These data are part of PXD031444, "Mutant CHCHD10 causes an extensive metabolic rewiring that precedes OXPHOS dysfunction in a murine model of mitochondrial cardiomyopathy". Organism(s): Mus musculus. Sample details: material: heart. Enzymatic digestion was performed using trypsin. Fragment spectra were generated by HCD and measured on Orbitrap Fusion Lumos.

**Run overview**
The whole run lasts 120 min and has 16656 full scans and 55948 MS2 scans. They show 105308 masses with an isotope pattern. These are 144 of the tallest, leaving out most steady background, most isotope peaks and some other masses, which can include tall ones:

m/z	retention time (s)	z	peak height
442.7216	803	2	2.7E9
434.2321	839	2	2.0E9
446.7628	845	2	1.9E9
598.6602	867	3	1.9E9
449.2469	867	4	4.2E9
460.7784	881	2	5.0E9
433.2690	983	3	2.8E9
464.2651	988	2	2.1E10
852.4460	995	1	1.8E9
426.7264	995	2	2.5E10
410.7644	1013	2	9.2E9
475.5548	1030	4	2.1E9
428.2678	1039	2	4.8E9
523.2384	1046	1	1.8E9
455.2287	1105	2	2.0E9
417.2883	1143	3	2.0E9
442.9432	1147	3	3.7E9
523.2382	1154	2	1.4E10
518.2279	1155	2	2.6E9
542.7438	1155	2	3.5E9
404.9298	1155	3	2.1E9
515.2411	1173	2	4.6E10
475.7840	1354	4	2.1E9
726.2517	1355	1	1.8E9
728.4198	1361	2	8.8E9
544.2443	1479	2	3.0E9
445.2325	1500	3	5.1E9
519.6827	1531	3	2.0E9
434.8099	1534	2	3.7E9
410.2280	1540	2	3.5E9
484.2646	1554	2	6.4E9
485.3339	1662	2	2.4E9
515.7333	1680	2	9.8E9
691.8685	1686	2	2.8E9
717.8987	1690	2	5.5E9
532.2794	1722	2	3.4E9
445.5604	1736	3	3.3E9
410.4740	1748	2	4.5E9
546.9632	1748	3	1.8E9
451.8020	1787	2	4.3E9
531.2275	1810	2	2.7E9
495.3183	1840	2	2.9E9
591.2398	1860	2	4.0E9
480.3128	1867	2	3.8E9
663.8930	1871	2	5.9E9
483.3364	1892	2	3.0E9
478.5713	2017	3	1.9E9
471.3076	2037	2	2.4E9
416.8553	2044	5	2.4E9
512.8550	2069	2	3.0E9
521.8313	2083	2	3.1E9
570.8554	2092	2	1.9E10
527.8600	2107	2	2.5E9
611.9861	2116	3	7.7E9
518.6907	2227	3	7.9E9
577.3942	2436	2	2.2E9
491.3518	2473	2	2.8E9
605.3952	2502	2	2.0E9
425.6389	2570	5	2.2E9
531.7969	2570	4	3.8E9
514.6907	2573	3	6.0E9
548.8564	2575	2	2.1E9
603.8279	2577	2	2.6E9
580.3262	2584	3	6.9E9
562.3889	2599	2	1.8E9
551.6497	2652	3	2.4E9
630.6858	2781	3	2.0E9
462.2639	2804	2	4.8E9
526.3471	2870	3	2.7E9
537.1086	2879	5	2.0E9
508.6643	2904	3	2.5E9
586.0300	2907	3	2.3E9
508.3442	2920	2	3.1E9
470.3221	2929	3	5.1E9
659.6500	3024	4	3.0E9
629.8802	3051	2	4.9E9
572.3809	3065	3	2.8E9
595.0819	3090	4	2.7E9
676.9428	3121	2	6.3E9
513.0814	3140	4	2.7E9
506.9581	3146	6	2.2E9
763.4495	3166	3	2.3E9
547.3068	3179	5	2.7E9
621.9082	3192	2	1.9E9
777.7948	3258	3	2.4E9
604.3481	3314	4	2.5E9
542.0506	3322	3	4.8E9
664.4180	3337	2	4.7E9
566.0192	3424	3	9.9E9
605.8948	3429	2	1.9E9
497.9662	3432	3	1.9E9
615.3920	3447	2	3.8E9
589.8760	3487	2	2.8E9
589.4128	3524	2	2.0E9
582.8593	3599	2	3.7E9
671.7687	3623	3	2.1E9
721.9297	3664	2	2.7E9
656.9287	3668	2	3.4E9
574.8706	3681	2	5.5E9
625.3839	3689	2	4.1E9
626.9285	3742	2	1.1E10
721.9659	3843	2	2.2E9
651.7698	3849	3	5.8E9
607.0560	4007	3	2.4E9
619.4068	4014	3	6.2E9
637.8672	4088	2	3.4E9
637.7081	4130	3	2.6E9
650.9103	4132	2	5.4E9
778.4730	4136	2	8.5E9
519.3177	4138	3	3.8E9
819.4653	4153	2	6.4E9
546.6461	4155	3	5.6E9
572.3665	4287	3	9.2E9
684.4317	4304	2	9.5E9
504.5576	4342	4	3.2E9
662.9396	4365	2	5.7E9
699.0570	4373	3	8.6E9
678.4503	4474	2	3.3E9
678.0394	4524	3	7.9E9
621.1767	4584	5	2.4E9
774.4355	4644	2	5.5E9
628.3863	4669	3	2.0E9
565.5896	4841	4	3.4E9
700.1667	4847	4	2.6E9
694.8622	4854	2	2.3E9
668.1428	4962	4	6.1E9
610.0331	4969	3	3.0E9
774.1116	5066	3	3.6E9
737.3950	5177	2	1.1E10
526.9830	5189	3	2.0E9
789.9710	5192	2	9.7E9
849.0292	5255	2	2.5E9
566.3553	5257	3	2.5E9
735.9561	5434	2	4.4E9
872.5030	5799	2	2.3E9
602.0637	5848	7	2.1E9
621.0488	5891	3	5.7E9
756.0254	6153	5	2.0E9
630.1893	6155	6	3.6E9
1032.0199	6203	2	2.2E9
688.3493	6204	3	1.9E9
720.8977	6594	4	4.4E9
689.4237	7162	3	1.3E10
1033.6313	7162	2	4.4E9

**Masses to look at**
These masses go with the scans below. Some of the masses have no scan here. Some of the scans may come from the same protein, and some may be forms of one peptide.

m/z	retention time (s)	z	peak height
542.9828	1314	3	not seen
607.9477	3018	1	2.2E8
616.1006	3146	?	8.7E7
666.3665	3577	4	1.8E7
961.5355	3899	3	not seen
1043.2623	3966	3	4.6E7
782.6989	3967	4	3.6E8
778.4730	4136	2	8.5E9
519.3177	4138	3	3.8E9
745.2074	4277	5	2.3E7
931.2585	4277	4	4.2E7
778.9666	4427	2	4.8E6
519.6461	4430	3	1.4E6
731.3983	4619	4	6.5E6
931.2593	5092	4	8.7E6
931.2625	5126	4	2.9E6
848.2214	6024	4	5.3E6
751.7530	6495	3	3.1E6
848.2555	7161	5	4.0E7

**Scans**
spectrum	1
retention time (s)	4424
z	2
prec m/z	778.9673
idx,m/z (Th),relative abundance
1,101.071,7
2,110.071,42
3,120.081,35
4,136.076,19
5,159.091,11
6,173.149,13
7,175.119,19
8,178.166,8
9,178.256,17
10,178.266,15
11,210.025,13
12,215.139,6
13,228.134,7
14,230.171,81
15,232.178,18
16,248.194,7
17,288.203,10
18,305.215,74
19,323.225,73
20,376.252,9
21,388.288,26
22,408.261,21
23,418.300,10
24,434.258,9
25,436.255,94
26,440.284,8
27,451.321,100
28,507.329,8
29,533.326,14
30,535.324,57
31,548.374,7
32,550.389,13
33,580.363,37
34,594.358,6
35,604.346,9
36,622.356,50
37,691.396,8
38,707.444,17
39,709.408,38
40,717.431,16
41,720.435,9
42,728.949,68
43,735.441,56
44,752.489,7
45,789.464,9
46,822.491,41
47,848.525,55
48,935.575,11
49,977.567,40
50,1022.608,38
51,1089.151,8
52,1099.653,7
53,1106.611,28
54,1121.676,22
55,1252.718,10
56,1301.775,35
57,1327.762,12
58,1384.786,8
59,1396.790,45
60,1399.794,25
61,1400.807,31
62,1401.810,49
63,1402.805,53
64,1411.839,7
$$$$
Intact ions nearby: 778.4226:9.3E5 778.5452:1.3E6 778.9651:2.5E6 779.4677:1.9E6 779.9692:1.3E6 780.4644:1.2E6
Shortlist:
1. (tmtpro)-MVSLLQ(deam)EK(tmtpro) (99%)
Source protein: Myosin-6 (Myh6, Q02566) (or a close relative)
Assigned peaks: tag ion at 305.215; a1 at 408.261; b1 at 436.255; y1 at 451.321; a2 at 507.329; b2 at 535.324; y2 at 580.363; a3 at 594.358; b3-H2O at 604.346; b3 at 622.356; y3-H2O at 691.396; a4 at 707.444; y3 at 709.408; b4-H2O at 717.431; b4 at 735.441; y4 at 822.491; b5 at 848.525; y5 at 935.575; b6 at 977.567; y6 at 1022.608; b7 at 1106.611; y7 at 1121.676

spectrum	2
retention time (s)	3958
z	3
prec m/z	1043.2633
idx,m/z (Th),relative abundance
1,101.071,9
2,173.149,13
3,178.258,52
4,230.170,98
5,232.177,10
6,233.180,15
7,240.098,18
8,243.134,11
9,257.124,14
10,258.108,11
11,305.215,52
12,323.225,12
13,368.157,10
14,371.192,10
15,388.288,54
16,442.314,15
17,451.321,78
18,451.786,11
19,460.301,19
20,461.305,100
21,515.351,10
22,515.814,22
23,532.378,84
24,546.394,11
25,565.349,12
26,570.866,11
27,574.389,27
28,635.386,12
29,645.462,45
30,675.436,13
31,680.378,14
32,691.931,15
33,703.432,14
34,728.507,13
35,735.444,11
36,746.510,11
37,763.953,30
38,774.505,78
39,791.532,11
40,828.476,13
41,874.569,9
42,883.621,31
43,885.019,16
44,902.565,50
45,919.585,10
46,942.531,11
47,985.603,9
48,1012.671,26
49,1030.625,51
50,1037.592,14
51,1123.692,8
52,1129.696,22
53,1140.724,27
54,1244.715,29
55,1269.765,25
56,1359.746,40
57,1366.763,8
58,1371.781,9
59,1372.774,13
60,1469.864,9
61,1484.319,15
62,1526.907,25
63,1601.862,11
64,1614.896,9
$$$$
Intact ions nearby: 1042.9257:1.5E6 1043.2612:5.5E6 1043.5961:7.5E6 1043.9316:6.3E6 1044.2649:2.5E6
Shortlist:
1. VK(tmtpro)LEQQVDDLEGSLEQEK(tmtpro)K(tmtpro) (99%)
Source protein: Myosin-6 (Myh6, Q02566) (or a close relative)
Assigned peaks: Imm-Q at 101.071; int EQ-H2O at 240.098; int LE at 243.134; int QQ at 257.124; int EQ at 258.108; tag ion at 305.215; int LEQ at 371.192; y2^2+ at 442.314; y1 at 451.321; b5^2+ at 451.786; b2-NH3 at 515.351; b6^2+ at 515.814; b2 at 532.378; int K(tmtpro)L at 546.394; b7^2+ at 565.349; y4^2+ at 570.866; y5^2+ at 635.386; b3 at 645.462; int K(tmtpro)LE at 675.436; b9^2+ at 680.378; y6^2+ at 691.931; y7^2+ at 735.444; a4 at 746.510; y8^2+ at 763.953; b4 at 774.505; y9^2+ at 828.476; a5 at 874.569; y2 at 883.621; y10^2+ at 885.019; b5 at 902.565; y11^2+ at 942.531; y3 at 1012.671; b6 at 1030.625; prec-NH3^3+ at 1037.592; y4-NH3 at 1123.692; b7 at 1129.696; y4 at 1140.724; b8 at 1244.715; y5 at 1269.765; b9 at 1359.746; y8 at 1526.907; b11 at 1601.862

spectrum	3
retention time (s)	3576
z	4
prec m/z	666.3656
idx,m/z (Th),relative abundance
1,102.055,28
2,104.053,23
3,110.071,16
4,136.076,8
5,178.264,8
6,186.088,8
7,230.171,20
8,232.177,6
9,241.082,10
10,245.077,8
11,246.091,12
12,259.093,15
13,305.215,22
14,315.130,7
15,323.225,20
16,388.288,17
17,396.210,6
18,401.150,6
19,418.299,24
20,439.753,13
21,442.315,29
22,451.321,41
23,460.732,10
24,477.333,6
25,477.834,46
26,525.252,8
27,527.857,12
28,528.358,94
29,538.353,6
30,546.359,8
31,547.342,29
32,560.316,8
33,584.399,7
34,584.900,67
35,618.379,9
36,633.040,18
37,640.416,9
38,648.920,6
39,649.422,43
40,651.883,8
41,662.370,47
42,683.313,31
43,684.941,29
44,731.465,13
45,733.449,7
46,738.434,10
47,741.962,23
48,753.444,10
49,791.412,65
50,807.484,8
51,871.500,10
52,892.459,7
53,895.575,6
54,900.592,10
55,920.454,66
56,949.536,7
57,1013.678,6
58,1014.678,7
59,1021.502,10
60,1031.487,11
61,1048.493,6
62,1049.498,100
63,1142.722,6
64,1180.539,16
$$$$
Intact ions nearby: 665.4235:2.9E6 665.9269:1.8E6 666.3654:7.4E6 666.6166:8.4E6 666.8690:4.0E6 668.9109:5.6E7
Shortlist:
1. (tmtpro)-LEDEEEMNAELTAK(tmtpro)K(tmtpro) (99%)
Source protein: Myosin-6 (Myh6, Q02566) (or a close relative)
Assigned peaks: Imm-E at 102.055; Imm-M at 104.053; int NA at 186.088; int EE-H2O at 241.082; int ED at 245.077; int MN at 246.091; int EE at 259.093; tag ion at 305.215; int NAE at 315.130; b1 at 418.299; y2^2+ at 442.315; y1 at 451.321; y3^2+ at 477.834; y4^2+ at 528.358; b2 at 547.342; y5^2+ at 584.900; y6-H2O^2+ at 640.416; y6^2+ at 649.422; b3 at 662.370; y7^2+ at 684.941; y8-NH3^2+ at 733.449; y8^2+ at 741.962; b4 at 791.412; y9^2+ at 807.484; a5 at 892.459; b5 at 920.454; a6 at 1021.502; b6-H2O at 1031.487; b6 at 1049.498; b7 at 1180.539

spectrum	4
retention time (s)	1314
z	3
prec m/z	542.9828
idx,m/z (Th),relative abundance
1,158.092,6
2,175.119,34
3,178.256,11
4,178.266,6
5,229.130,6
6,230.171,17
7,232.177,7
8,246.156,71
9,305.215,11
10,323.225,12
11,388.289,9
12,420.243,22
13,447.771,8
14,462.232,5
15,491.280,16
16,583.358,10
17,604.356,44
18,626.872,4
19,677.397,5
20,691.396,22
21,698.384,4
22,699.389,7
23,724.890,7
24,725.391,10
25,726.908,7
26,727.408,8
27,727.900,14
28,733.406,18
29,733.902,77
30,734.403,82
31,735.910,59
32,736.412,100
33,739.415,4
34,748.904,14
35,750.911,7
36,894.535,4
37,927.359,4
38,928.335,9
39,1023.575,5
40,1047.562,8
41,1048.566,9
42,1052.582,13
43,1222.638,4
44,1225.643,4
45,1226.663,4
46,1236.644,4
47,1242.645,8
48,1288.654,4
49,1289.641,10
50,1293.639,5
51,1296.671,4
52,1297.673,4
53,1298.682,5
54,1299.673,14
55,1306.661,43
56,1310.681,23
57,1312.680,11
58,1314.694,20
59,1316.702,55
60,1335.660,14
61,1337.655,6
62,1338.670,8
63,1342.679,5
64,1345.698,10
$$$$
Shortlist:
1. (tmtpro)-DALEK(tmtpro)SEAR (99%)
Source protein: Myosin-6 (Myh6, Q02566) (or a close relative)
Assigned peaks: y1-NH3 at 158.092; y1 at 175.119; y2-NH3 at 229.130; y2 at 246.156; tag ion at 305.215; b1 at 420.243; y5^2+ at 447.771; y4 at 462.232; b2 at 491.280; b5^2+ at 583.358; b6^2+ at 626.872; b7^2+ at 691.396; b8^2+ at 726.908; b8^2+ 13C at 727.408; b4 at 733.406; y5 at 894.535; y6 at 1023.575

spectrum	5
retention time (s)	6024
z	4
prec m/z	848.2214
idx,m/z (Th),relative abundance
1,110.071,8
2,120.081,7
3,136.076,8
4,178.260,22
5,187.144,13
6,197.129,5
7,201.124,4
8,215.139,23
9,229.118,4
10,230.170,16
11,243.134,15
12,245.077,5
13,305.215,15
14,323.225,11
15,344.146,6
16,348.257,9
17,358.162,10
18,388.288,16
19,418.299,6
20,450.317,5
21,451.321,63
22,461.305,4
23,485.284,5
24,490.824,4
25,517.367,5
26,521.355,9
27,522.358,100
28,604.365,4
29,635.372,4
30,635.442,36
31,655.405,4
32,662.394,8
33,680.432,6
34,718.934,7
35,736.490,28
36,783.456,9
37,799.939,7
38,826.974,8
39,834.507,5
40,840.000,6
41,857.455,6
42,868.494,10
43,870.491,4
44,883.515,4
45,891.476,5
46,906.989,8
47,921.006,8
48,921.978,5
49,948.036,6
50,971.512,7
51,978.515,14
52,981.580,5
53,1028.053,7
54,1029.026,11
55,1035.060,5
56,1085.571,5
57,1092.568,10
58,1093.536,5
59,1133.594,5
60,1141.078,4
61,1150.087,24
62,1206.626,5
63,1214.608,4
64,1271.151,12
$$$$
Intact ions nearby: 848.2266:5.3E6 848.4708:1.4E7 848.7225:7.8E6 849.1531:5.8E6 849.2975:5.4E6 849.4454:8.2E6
Shortlist:
1. LEDEC(cam)SELK(tmtpro)K(tmtpro)DIDDLELTLAK(tmtpro) (99%)
Source protein: Myosin-6 (Myh6, Q02566) (or a close relative)
Assigned peaks: int DI-CO at 201.124; a2 at 215.139; int DI at 229.118; b2 at 243.134; int ED at 245.077; tag ion at 305.215; int DID at 344.146; b3 at 358.162; y1 at 451.321; y2 at 522.358; y3 at 635.442; y4 at 736.490; b10^2+ at 921.006; b11^2+ at 978.515; b12^2+ at 1035.060; b13^2+ at 1092.568; b14-H2O^2+ at 1141.078; b14^2+ at 1150.087; b15^2+ at 1206.626; b16^2+ at 1271.151

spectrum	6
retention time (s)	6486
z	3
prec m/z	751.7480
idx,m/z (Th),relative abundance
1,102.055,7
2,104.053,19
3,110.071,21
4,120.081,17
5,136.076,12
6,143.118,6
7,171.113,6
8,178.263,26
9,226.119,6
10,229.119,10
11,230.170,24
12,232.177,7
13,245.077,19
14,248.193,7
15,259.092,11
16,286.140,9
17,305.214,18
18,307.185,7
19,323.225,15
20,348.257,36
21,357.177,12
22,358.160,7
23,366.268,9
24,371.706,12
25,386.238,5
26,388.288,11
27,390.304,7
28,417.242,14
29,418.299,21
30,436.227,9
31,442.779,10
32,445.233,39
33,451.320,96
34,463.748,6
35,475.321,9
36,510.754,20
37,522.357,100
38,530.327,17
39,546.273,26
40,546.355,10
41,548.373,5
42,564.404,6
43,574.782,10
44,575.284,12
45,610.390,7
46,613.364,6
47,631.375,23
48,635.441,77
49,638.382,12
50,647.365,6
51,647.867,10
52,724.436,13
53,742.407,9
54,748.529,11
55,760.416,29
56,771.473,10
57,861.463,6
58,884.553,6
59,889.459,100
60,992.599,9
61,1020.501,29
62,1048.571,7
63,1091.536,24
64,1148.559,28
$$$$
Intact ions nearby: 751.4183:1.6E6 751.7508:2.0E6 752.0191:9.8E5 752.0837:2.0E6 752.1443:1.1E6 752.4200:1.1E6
Shortlist:
1. (tmtpro)-NLTEE(-h2o)M(ox)AGLDEIIAK(tmtpro) (30%)
2. (tmtpro)-NLTE(-h2o)EM(ox)AGLDEIIAK(tmtpro) (30%)
3. (tmtpro)-NLT(-h2o)EEM(ox)AGLDEIIAK(tmtpro) (25%)
These differ only in where the modification sits.
Source protein: Myosin-6 (Myh6, Q02566)
Assigned peaks, taking the likeliest candidate: Imm-E at 102.055; Imm-M at 104.053; int GLD at 286.140; tag ion at 305.214; int AGLD at 357.177; int LDE at 358.160; y1 at 451.320; y2 at 522.357; y3 at 635.441; y4 at 748.529; y6 at 992.599; b6 at 1020.501; b7 at 1091.536; b8 at 1148.559

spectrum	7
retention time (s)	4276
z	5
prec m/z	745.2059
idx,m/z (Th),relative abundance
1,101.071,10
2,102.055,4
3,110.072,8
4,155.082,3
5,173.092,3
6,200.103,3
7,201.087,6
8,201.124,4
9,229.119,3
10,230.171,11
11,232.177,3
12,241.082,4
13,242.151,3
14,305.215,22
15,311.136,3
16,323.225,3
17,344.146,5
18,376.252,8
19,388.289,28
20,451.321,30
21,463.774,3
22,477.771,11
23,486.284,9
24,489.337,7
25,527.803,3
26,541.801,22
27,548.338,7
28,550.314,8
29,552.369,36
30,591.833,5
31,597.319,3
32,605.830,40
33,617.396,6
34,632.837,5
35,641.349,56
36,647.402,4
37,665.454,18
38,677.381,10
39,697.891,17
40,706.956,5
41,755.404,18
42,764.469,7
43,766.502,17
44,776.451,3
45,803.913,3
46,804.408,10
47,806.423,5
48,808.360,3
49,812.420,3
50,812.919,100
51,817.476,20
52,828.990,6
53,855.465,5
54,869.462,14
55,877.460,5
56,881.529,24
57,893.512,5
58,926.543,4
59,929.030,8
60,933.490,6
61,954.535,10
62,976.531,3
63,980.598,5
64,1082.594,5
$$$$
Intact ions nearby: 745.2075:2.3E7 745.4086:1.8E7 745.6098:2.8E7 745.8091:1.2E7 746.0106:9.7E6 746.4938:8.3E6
Shortlist:
1. (tmtpro)-ALQEAHQQALDDLQAEEDK(tmtpro)VN(deam)TLTK(tmtpro) (99%)
Source protein: Myosin-6 (Myh6, Q02566) (or a close relative)
Assigned peaks: Imm-Q at 101.071; Imm-E at 102.055; Imm-H at 110.072; int EA-CO at 173.092; int QA at 200.103; int EA at 201.087; int LD-CO at 201.124; int LD at 229.119; int LQ at 242.151; tag ion at 305.215; int LDD at 344.146; b1 at 376.252; y1 at 451.321; b6^2+ at 477.771; b2 at 489.337; b7^2+ at 541.801; int DK(tmtpro) at 548.338; y2 at 552.369; b8-NH3^2+ at 597.319; b8^2+ at 605.830; b3 at 617.396; b9-NH3^2+ at 632.837; b9^2+ at 641.349; int DK(tmtpro)V at 647.402; y3 at 665.454; int EDK(tmtpro) at 677.381; b10^2+ at 697.891; y7^2+ at 706.956; b11^2+ at 755.404; y8^2+ at 764.469; y4 at 766.502; int EDK(tmtpro)V at 776.451; b12-H2O^2+ at 803.913; b12-NH3^2+ at 804.408; int EEDK(tmtpro) at 806.423; b12^2+ at 812.919; b5 at 817.476; y9^2+ at 828.990; b13^2+ at 869.462; y5 at 881.529; y10^2+ at 893.512; a6 at 926.543; y11^2+ at 929.030; b14^2+ at 933.490; b6 at 954.535; y6 at 980.598; b7 at 1082.594

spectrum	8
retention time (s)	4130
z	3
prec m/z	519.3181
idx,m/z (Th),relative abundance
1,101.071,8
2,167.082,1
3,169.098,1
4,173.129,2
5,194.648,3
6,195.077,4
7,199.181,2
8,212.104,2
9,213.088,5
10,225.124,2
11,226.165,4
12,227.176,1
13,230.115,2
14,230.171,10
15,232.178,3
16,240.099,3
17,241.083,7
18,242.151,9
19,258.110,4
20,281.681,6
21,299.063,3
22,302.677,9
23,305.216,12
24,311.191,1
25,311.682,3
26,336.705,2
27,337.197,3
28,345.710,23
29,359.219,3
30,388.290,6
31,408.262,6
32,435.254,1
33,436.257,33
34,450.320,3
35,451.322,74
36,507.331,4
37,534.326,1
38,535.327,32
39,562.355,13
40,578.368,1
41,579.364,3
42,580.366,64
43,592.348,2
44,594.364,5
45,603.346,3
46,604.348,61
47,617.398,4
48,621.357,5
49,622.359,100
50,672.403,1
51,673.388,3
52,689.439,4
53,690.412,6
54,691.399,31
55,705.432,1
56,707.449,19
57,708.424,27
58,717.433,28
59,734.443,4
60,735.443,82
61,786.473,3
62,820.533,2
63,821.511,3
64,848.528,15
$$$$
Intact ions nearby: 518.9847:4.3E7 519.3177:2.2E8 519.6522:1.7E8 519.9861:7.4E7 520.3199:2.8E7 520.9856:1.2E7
Relative to scan 1, the neutral mass is about 0.99 Da lighter. Recurring here: that scan's b1, b2, b3, b4, b5, y1 and y2. Shifted by that mass: scan 1's y3 to 708.424, y4 to 821.511.
Shortlist:
1. (tmtpro)-MVSLLQEK(tmtpro) (99%)
Source protein: Myosin-6 (Myh6, Q02566) (or a close relative)
Assigned peaks: Imm-Q at 101.071; int LL-CO at 199.181; y1^2+ at 226.165; int LL at 227.176; int QE-CO at 230.115; int QE-H2O at 240.099; int LQ at 242.151; int QE at 258.110; y2-H2O^2+ at 281.681; tag ion at 305.216; y3-H2O^2+ at 345.710; a1 at 408.262; b1 at 436.257; y1 at 451.322; a2 at 507.331; b2 at 535.327; y2-H2O at 562.355; y2 at 580.366; a3 at 594.364; b3-H2O at 604.348; b3 at 622.359; y3-H2O at 690.412; y3-NH3 at 691.399; a4 at 707.449; y3 at 708.424; b4-H2O at 717.433; b4 at 735.443; a5 at 820.533; y4 at 821.511; b5 at 848.528

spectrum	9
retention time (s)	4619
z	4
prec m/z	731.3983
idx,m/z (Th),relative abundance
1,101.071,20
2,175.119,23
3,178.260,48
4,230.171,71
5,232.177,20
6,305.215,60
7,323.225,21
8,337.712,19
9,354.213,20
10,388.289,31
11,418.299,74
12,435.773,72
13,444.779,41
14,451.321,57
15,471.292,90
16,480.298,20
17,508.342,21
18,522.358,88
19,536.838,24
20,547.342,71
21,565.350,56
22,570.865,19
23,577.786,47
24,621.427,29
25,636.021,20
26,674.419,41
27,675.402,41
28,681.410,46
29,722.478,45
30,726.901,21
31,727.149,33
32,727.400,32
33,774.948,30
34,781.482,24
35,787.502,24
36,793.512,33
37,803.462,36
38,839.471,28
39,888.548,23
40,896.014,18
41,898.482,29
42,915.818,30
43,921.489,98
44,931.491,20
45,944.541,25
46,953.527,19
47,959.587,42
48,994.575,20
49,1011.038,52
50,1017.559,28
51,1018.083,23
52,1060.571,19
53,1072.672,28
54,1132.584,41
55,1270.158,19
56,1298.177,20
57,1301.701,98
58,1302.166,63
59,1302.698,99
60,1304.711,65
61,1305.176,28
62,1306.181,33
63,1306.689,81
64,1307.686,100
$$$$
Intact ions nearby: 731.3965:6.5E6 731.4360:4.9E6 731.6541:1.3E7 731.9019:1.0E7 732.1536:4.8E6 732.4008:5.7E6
Shortlist:
1. (tmtpro)-LEQQVDDLEGSLEQEK(tmtpro)K(tmtpro) with a sodium ion in place of a proton (+21.982 Da); the site is not settled (90%)
Source protein: Myosin-6 (Myh6, Q02566) (or a close relative)
Assigned peaks: Imm-Q at 101.071; tag ion at 305.215; b1 at 418.299; y1 at 451.321; b2 at 547.342; y4^2+ at 570.865; y11^3+ at 636.021; b3 at 675.402; prec-H2O^4+ at 726.901; prec-NH3^4+ at 727.149; prec-NH3^4+ 13C at 727.400; b4 at 803.462; y9^2+ at 839.471; y10^2+ at 896.014; y11^2+ at 953.527; y12^2+ at 1011.038; b6 at 1017.559; y13^2+ at 1060.571; b7 at 1132.584

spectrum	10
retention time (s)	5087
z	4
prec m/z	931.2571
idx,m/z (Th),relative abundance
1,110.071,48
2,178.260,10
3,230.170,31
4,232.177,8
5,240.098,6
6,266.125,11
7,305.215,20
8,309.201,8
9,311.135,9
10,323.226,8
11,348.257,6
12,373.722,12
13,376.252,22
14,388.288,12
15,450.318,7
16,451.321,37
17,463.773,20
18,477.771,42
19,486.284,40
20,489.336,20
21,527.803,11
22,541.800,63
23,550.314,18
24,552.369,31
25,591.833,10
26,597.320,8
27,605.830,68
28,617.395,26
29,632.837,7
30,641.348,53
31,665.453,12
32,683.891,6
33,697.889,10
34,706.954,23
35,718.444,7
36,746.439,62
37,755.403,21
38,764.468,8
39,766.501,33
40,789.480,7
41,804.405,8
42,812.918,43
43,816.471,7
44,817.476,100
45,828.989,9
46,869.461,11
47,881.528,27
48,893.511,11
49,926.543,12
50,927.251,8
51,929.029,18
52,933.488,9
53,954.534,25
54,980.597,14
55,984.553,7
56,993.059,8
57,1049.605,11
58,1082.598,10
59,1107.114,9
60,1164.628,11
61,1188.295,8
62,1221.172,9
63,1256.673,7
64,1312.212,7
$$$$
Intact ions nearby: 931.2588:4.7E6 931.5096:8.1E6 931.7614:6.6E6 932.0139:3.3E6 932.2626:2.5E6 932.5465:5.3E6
The same neutral mass as scan 7, in a different charge state, but 14 min later. Recurring here: scan 7's y4, y5, y6, y7^2+, y8^2+, y9^2+, y10^2+ and y11^2+.
Shortlist:
1. (tmtpro)-ALQEAHQQALDDLQAEEDK(tmtpro)VN(deam)TLTK(tmtpro) (99%)
Source protein: Myosin-6 (Myh6, Q02566) (or a close relative)
Assigned peaks: Imm-H at 110.071; int HQ at 266.125; tag ion at 305.215; a1 at 348.257; b1 at 376.252; y1 at 451.321; b6^2+ at 477.771; b2 at 489.336; b7^2+ at 541.800; y2 at 552.369; b8-NH3^2+ at 597.320; b8^2+ at 605.830; b3 at 617.395; b9-NH3^2+ at 632.837; b9^2+ at 641.348; y3 at 665.453; b10^2+ at 697.889; y7^2+ at 706.954; a4 at 718.444; b4 at 746.439; b11^2+ at 755.403; y8^2+ at 764.468; y4 at 766.501; a5 at 789.480; b12-NH3^2+ at 804.405; b12^2+ at 812.918; b5 at 817.476; y9^2+ at 828.989; b13^2+ at 869.461; y5 at 881.528; y10^2+ at 893.511; a6 at 926.543; y11^2+ at 929.029; b14^2+ at 933.488; b6 at 954.534; y6 at 980.597; y12-NH3^2+ at 984.553; y12^2+ at 993.059; y13^2+ at 1049.605; b7 at 1082.598; y14^2+ at 1107.114; y15^2+ at 1164.628; y16^2+ at 1221.172; y18-NH3^2+ at 1312.212

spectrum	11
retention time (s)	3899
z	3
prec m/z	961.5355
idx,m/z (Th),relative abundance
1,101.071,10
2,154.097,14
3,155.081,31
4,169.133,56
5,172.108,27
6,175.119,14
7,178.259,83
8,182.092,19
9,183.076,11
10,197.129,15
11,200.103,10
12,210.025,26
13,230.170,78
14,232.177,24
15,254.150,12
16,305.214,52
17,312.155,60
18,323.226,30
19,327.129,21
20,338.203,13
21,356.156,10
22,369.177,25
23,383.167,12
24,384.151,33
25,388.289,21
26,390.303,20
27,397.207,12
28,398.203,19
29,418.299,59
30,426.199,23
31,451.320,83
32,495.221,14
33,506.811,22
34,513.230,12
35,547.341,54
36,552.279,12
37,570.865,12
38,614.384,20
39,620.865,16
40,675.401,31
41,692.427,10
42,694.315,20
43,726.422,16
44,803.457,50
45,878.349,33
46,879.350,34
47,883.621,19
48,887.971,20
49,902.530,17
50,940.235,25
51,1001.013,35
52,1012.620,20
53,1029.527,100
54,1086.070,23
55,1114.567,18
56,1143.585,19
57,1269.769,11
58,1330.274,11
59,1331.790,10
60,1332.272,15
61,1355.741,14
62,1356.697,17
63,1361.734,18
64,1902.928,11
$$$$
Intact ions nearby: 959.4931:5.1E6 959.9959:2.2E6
Shortlist:
1. (tmtpro)-LEQQVD(-h2o)DLEGSLEQEK(tmtpro)K(tmtpro) (45%)
2. (tmtpro)-LEQQVDD(-h2o)LEGSLEQEK(tmtpro)K(tmtpro) (45%)
These differ only in where the modification sits.
Source protein: Myosin-6 (Myh6, Q02566) (or a close relative)
Assigned peaks, taking the likeliest candidate: Imm-Q at 101.071; tag ion at 305.214; a1 at 390.303; b1 at 418.299; y1 at 451.320; b2 at 547.341; y4^2+ at 570.865; b3 at 675.401; b4 at 803.457; y2 at 883.621; b5 at 902.530; b7 at 1114.567; y5 at 1269.769; b9 at 1356.697

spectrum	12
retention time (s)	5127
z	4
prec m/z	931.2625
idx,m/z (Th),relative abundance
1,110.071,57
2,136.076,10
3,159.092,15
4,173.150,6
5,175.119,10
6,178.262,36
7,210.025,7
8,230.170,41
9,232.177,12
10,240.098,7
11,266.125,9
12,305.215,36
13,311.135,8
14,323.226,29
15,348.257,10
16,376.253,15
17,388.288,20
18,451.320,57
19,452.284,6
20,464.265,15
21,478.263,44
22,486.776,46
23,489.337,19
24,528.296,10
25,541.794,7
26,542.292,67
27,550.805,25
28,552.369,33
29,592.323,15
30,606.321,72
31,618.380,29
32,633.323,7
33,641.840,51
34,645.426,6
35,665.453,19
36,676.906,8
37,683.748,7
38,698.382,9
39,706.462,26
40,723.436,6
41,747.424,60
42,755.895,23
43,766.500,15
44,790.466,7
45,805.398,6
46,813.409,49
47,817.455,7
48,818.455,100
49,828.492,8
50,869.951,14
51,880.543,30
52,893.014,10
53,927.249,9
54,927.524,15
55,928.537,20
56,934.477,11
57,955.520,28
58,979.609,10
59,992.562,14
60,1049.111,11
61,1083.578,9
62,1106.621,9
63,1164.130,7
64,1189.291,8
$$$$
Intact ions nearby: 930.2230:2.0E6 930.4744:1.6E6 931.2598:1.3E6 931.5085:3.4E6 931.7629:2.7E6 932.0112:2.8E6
The same precursor as scan 10. A modification may sit on another residue here, which would move the fragments between the two sites. Recurring here: that scan's b1, b2, y1, y2, y3 and y4.
Shortlist:
1. (tmtpro)-ALQ(deam)EAHQQALDDLQAEEDK(tmtpro)VNTLTK(tmtpro) (99%)
Source protein: Myosin-6 (Myh6, Q02566) (or a close relative)
Assigned peaks: Imm-H at 110.071; int HQ at 266.125; tag ion at 305.215; a1 at 348.257; b1 at 376.253; y1 at 451.320; b6^2+ at 478.263; b2 at 489.337; b7^2+ at 542.292; y2 at 552.369; b8^2+ at 606.321; b3 at 618.380; b9-NH3^2+ at 633.323; b9^2+ at 641.840; y3 at 665.453; b10^2+ at 698.382; y7^2+ at 706.462; b4 at 747.424; b11^2+ at 755.895; y4 at 766.500; a5 at 790.466; b12^2+ at 813.409; b5 at 818.455; y9^2+ at 828.492; b13^2+ at 869.951; y5 at 880.543; y10^2+ at 893.014; a6 at 927.524; y11^2+ at 928.537; b6 at 955.520; y6 at 979.609; y12^2+ at 992.562; y13^2+ at 1049.111; b7 at 1083.578; y14^2+ at 1106.621; y15^2+ at 1164.130

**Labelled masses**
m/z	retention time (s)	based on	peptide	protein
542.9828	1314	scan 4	(tmtpro)-DALEK(tmtpro)SEAR	Myh6 (or a close relative)
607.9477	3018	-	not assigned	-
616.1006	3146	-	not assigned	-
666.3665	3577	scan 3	(tmtpro)-LEDEEEMNAELTAK(tmtpro)K(tmtpro)	Myh6 (or a close relative)
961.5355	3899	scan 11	(tmtpro)-LEQQVD(-h2o)DLEGSLEQEK(tmtpro)K(tmtpro) (site uncertain)	Myh6 (or a close relative)
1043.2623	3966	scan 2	VK(tmtpro)LEQQVDDLEGSLEQEK(tmtpro)K(tmtpro)	Myh6 (or a close relative)
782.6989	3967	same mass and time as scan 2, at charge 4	VK(tmtpro)LEQQVDDLEGSLEQEK(tmtpro)K(tmtpro)	Myh6 (or a close relative)
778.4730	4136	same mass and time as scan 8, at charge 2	(tmtpro)-MVSLLQEK(tmtpro)	Myh6 (or a close relative)
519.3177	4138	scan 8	(tmtpro)-MVSLLQEK(tmtpro)	Myh6 (or a close relative)
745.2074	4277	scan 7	(tmtpro)-ALQEAHQQALDDLQAEEDK(tmtpro)VN(deam)TLTK(tmtpro)	Myh6 (or a close relative)
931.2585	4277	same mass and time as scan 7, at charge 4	(tmtpro)-ALQEAHQQALDDLQAEEDK(tmtpro)VN(deam)TLTK(tmtpro)	Myh6 (or a close relative)
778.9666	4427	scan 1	(tmtpro)-MVSLLQ(deam)EK(tmtpro)	Myh6 (or a close relative)
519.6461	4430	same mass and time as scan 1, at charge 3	(tmtpro)-MVSLLQ(deam)EK(tmtpro)	Myh6 (or a close relative)
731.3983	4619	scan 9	(tmtpro)-LEQQVDDLEGSLEQEK(tmtpro)K(tmtpro) with a sodium ion in place of a proton (+21.982 Da) (unlocalised)	Myh6 (or a close relative)
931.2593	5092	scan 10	(tmtpro)-ALQEAHQQALDDLQAEEDK(tmtpro)VN(deam)TLTK(tmtpro)	Myh6 (or a close relative)
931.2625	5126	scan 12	(tmtpro)-ALQ(deam)EAHQQALDDLQAEEDK(tmtpro)VNTLTK(tmtpro)	Myh6 (or a close relative)
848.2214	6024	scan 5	LEDEC(cam)SELK(tmtpro)K(tmtpro)DIDDLELTLAK(tmtpro)	Myh6 (or a close relative)
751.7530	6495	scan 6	(tmtpro)-NLTEE(-h2o)M(ox)AGLDEIIAK(tmtpro) (site uncertain)	Myh6
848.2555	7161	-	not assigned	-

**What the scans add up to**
- Scans 1, 2, 3, 4, 5, 6, 7, 8, 9, 10, 11 and 12: 8 peptides of Myosin-6 (Myh6, Q02566). These scans cover residues 863-871, 879-886, 928-942, 945-965, 979-993, 1000-1024 and 1027-1045 of its 1938 residues. 7 of the peptides could also come from a close relative.